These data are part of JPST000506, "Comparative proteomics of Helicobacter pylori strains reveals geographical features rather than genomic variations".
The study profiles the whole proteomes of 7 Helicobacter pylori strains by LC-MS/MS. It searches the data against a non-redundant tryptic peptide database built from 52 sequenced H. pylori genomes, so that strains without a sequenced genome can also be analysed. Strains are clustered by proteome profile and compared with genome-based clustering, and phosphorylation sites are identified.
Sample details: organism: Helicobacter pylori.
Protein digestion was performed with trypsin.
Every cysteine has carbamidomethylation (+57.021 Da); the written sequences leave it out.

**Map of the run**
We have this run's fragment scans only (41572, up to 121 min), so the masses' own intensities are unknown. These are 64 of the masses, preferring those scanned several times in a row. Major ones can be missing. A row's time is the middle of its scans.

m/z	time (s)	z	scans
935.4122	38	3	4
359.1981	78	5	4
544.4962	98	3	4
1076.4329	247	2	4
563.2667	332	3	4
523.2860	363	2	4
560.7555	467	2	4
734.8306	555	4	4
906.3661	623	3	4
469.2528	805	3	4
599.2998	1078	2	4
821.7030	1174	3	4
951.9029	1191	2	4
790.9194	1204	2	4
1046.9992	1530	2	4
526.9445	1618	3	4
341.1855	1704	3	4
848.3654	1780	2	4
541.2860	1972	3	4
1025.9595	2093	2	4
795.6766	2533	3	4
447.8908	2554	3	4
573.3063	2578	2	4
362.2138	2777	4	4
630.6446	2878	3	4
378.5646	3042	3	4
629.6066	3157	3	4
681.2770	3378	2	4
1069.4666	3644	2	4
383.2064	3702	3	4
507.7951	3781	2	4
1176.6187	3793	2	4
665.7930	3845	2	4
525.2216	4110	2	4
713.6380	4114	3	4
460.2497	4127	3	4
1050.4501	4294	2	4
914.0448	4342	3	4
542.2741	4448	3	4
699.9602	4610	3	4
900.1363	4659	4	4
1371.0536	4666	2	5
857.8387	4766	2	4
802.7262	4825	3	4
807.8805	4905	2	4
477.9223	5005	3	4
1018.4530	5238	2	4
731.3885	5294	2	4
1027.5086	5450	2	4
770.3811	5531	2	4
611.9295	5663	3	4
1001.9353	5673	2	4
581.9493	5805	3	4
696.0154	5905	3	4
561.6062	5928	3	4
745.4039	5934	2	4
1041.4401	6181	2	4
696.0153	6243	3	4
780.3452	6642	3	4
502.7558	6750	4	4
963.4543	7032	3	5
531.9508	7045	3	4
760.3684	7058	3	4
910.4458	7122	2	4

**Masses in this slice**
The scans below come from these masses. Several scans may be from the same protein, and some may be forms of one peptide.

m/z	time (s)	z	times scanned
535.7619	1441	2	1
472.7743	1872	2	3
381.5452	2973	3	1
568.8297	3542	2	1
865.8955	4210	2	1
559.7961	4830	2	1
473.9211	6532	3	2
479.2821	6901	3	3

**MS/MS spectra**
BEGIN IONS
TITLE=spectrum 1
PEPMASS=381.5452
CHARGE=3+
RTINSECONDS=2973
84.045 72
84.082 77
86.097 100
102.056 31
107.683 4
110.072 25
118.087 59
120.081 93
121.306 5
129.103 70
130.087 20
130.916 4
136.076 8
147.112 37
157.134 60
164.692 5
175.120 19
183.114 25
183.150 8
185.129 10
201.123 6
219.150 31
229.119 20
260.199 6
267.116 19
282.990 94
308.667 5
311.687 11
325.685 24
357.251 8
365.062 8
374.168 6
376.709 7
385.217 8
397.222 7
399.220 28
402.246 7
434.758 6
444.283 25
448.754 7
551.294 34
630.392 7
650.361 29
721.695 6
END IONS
Fragment matches: none made
Top candidate: unidentified

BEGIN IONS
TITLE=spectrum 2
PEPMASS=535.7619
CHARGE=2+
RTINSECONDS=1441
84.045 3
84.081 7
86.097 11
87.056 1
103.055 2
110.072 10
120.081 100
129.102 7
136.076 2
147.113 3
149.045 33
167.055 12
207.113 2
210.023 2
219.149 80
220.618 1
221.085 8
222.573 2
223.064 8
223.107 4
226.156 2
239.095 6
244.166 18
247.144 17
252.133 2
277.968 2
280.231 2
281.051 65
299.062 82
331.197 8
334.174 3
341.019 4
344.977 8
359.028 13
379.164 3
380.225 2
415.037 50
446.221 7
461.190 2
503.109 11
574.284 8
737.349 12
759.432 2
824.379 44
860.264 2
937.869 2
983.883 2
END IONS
Fragment matches: y1 +K 147.113, y2 +P 244.166, y3 +S 331.197, y4 +D 446.221, y5 +Q 574.284, y6 +Y 737.349, y7 +S 824.379, b2 +VF 247.144, b3 +S 334.174, y1-H2O 129.102, y2-H2O 226.156, a2 219.149, internal SYQ 379.164, Q-NH3 immonium 84.045, K-NH3 immonium 84.081, F immonium 120.081, Y immonium 136.076
Top candidate: VFSYQDSPK (prob. 0.99)
From: Lipopolysaccharide heptosyltransferase 1 (BB468_05305, A0A2A6TAP5)

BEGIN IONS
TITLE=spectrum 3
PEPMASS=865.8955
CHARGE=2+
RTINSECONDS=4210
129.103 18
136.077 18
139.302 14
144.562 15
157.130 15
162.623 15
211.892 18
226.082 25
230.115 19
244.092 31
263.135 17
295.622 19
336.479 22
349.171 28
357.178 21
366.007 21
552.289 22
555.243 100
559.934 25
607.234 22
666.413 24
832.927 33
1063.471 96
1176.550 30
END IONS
Fragment matches: y3 +SDK 349.171, y9 1063.471, y10 +L 1176.550, b5 555.243, y1-H2O 129.103, internal INE 357.178
Top candidate: (-17.03)-QSINELNNTQEQSDK (prob. 0.60)
From: Flagellar hook-basal body complex protein FliE (fliE, P67708), if the peptide is right

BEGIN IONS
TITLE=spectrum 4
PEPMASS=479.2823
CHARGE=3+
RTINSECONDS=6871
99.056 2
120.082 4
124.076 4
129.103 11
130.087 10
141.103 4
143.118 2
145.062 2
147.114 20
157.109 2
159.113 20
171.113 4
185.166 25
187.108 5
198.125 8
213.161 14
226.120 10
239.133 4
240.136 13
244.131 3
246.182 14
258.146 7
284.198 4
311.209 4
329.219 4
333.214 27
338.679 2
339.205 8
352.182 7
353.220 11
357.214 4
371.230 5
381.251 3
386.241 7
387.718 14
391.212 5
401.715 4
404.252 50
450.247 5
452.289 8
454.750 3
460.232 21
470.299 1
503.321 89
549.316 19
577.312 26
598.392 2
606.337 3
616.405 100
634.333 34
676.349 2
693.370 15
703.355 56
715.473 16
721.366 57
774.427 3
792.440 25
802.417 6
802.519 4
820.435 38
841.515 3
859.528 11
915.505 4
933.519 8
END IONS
Fragment matches: y1 +K 147.114, y2 +V 246.182, y3 +S 333.214, y4 +A 404.252, y5 +V 503.321, y6 +I 616.405, y7 +V 715.473, y9 +GS 859.528, b3 +RYA 391.212, b5 +SV 577.312, b6 +G 634.333, b7 +S 721.366, b8 +V 820.435, b9 +I 933.519, y1-H2O 129.103, y1-NH3 130.087, y4-H2O 386.241, y6-H2O 598.392, y9-H2O 841.515, b4-H2O 460.232, b7-H2O 703.355, b7-H2O++ 352.182, b8-H2O 802.417, b8-H2O++ 401.715, b9-H2O 915.505, a5 549.316, a6 606.337, a7 693.370, a8 792.440, internal VA-CO 143.118, internal GS 145.062, internal SV-CO 159.113, internal VA 171.113, internal VI-CO 185.166, internal SV 187.108, internal VI 213.161, internal SVG-H2O 226.120, internal ASV-H2O 240.136, internal SVG 244.131, internal ASV 258.146, internal IVA 284.198, internal GSVI 357.214, internal IVAS 371.230
Top candidate: RYASVGSVIVASVK (prob. 0.99)
From: Large ribosomal subunit protein uL14 (rplN, P56039)

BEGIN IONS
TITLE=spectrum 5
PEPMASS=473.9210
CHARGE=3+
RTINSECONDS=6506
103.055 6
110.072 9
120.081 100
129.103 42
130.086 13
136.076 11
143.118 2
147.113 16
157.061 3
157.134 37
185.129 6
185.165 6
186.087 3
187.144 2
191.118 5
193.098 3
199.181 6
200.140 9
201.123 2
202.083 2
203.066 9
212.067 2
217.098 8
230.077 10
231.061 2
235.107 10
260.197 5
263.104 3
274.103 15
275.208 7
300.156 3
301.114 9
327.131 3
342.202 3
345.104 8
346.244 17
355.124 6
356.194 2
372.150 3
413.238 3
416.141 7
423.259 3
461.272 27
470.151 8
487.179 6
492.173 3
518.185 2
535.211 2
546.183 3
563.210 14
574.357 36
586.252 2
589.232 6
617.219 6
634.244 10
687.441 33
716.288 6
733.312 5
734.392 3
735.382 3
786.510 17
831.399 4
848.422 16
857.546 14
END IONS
Fragment matches: y1 +K 147.113, y2 +K 275.208, y3 +A 346.244, y4 +D 461.272, y5 +L 574.357, y6 +I 687.441, y7 +V 786.510, y8 +A 857.546, b2 +FD 263.104, b4 +DN 492.173, b5 +A 563.210, b6 +A 634.244, b7 +V 733.312, y1-H2O 129.103, y1-NH3 130.086, b5-NH3 546.183, b6-NH3 617.219, b7-NH3 716.288, a2 235.107, internal NA 186.087, internal AK 200.140, internal DN-CO 202.083, internal DD-CO 203.066, internal DN 230.077, internal DD 231.061, internal LDA 300.156, internal DNA 301.114, internal ILD 342.202, internal DDN 345.104, internal NAAV 356.194, internal DNAA 372.150, internal ILDA 413.238, internal DDNA 416.141, F immonium 120.081
Top candidate: FDDNAAVILDAKK (prob. 0.99)
From: Large ribosomal subunit protein uL14 (rplN, P56039)

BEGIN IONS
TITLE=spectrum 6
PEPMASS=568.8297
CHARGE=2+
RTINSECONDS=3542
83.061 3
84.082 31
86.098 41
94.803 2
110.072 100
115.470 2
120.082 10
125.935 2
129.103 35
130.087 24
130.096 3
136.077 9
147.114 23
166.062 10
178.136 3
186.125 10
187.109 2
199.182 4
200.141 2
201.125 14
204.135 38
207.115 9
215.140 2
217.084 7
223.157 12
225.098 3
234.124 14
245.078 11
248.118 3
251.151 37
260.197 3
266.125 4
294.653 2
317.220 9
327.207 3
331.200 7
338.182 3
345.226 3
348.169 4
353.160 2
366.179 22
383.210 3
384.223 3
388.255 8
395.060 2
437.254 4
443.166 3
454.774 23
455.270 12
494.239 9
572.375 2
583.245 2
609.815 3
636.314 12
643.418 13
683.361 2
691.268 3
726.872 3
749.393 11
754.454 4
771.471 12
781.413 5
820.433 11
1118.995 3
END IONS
Fragment matches: y1 +K 147.114, y2 +G 204.135, y3 +I 317.220, y4 +A 388.255, y6 +AI 572.375, y7 +A 643.418, y8 +Q 771.471, y9++ +H 454.774, b3 +DLH 366.179, b4 +Q 494.239, b6 +AA 636.314, b7 +I 749.393, b8 +A 820.433, y1-H2O 129.103, y1-NH3 130.087, y2-H2O 186.125, y2-NH3 187.109, y8-NH3 754.454, b3-H2O 348.169, a2 201.125, a3 338.182, internal LH-CO 223.157, internal LH 251.151, internal HQ 266.125, internal AAIA 327.207, internal QAAI 384.223, K-NH3 immonium 84.082, L/I immonium 86.098, H immonium 110.072
Top candidate: DLHQAAIAIGK (prob. 0.90)
From: Flagellar hook-basal body complex protein FliE (fliE, P67708)

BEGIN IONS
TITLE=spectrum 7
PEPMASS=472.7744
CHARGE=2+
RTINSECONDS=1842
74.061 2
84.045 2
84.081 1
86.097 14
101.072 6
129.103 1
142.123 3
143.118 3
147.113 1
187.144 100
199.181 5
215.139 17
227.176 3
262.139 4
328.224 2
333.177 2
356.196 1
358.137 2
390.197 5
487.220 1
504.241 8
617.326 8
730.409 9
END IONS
Fragment matches: y1 +K 147.113, y2 +D 262.139, y3 +A 333.177, y4 +G 390.197, y5 +N 504.241, y6 +L 617.326, y7 +L 730.409, b2 +TI 215.139, b3 +L 328.224, y1-H2O 129.103, y5-NH3 487.220, a1 74.061, a2 187.144, internal IL-CO 199.181, internal IL 227.176, internal LNGA 356.196, internal NGAD 358.137, K-NH3 immonium 84.081, L/I immonium 86.097
Top candidate: TILLNGADK (prob. 0.99)
From: 3-oxoacyl-[acyl-carrier-protein] synthase 2 (EC547_02795, A0AB37UZL3)

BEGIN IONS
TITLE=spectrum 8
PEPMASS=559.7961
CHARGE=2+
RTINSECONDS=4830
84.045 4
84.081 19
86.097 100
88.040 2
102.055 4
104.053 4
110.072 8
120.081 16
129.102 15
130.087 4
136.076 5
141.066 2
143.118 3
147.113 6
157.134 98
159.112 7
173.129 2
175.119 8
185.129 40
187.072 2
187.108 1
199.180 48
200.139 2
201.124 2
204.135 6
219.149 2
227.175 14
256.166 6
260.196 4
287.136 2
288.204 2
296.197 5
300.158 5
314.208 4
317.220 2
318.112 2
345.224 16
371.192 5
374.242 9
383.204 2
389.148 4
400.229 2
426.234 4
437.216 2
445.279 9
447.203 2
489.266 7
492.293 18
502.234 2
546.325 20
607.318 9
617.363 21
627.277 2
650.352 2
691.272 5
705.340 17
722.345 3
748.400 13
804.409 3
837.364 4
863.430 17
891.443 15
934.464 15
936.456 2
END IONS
Fragment matches: y1 +K 147.113, y2 +I 260.196, y4 +GQ 445.279, y5 +T 546.325, y6 +A 617.363, y7 +M 748.400, y8 +D 863.430, y9 +A 934.464, b2 +AL 185.129, b3 +A 256.166, b4 +D 371.192, b5 +M 502.234, y1-H2O 129.102, y1-NH3 130.087, a2 157.134, internal AD 187.072, internal TGQ 287.136, internal LAD 300.158, internal ADM 318.112, internal ADMA 389.148, Q-NH3 immonium 84.045, K-NH3 immonium 84.081, L/I immonium 86.097, D immonium 88.040, M immonium 104.053
Top candidate: ALADMATGQIK (prob. 0.99)
From: Flagellar hook-basal body complex protein FliE (fliE, P67708)
Likely also present: KGNM(+15.99)EDM(+15.99)DDDFGLR (3+, m/z 558.90): y1 175.119, y2 288.204, y3 345.224, b4 447.203, y4 492.293, y5 607.318, b6 691.272, y6 722.345

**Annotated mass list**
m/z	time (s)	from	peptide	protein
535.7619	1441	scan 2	VFSYQDSPK	Lipopolysaccharide heptosyltransferase 1 (A0A2A6TAP5)
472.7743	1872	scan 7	TILLNGADK	3-oxoacyl-[acyl-carrier-protein] synthase 2 (A0AB37UZL3)
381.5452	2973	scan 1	unassigned	-
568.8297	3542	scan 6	DLHQAAIAIGK	fliE
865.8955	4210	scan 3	(-17.03)-QSINELNNTQEQSDK (uncertain)	fliE, if the peptide is right
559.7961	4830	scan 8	ALADMATGQIK	fliE
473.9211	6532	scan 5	FDDNAAVILDAKK	rplN
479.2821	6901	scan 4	RYASVGSVIVASVK	rplN

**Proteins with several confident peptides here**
- Scans 4 and 5: 2 peptides of Large ribosomal subunit protein uL14 (rplN, P56039). These scans cover residues 31-44 and 79-91 of its 122 residues.
- Scans 6 and 8: 2 peptides of Flagellar hook-basal body complex protein FliE (fliE, P67708). These scans cover residues 61-82 of its 109 residues. Scan 3 may belong here too.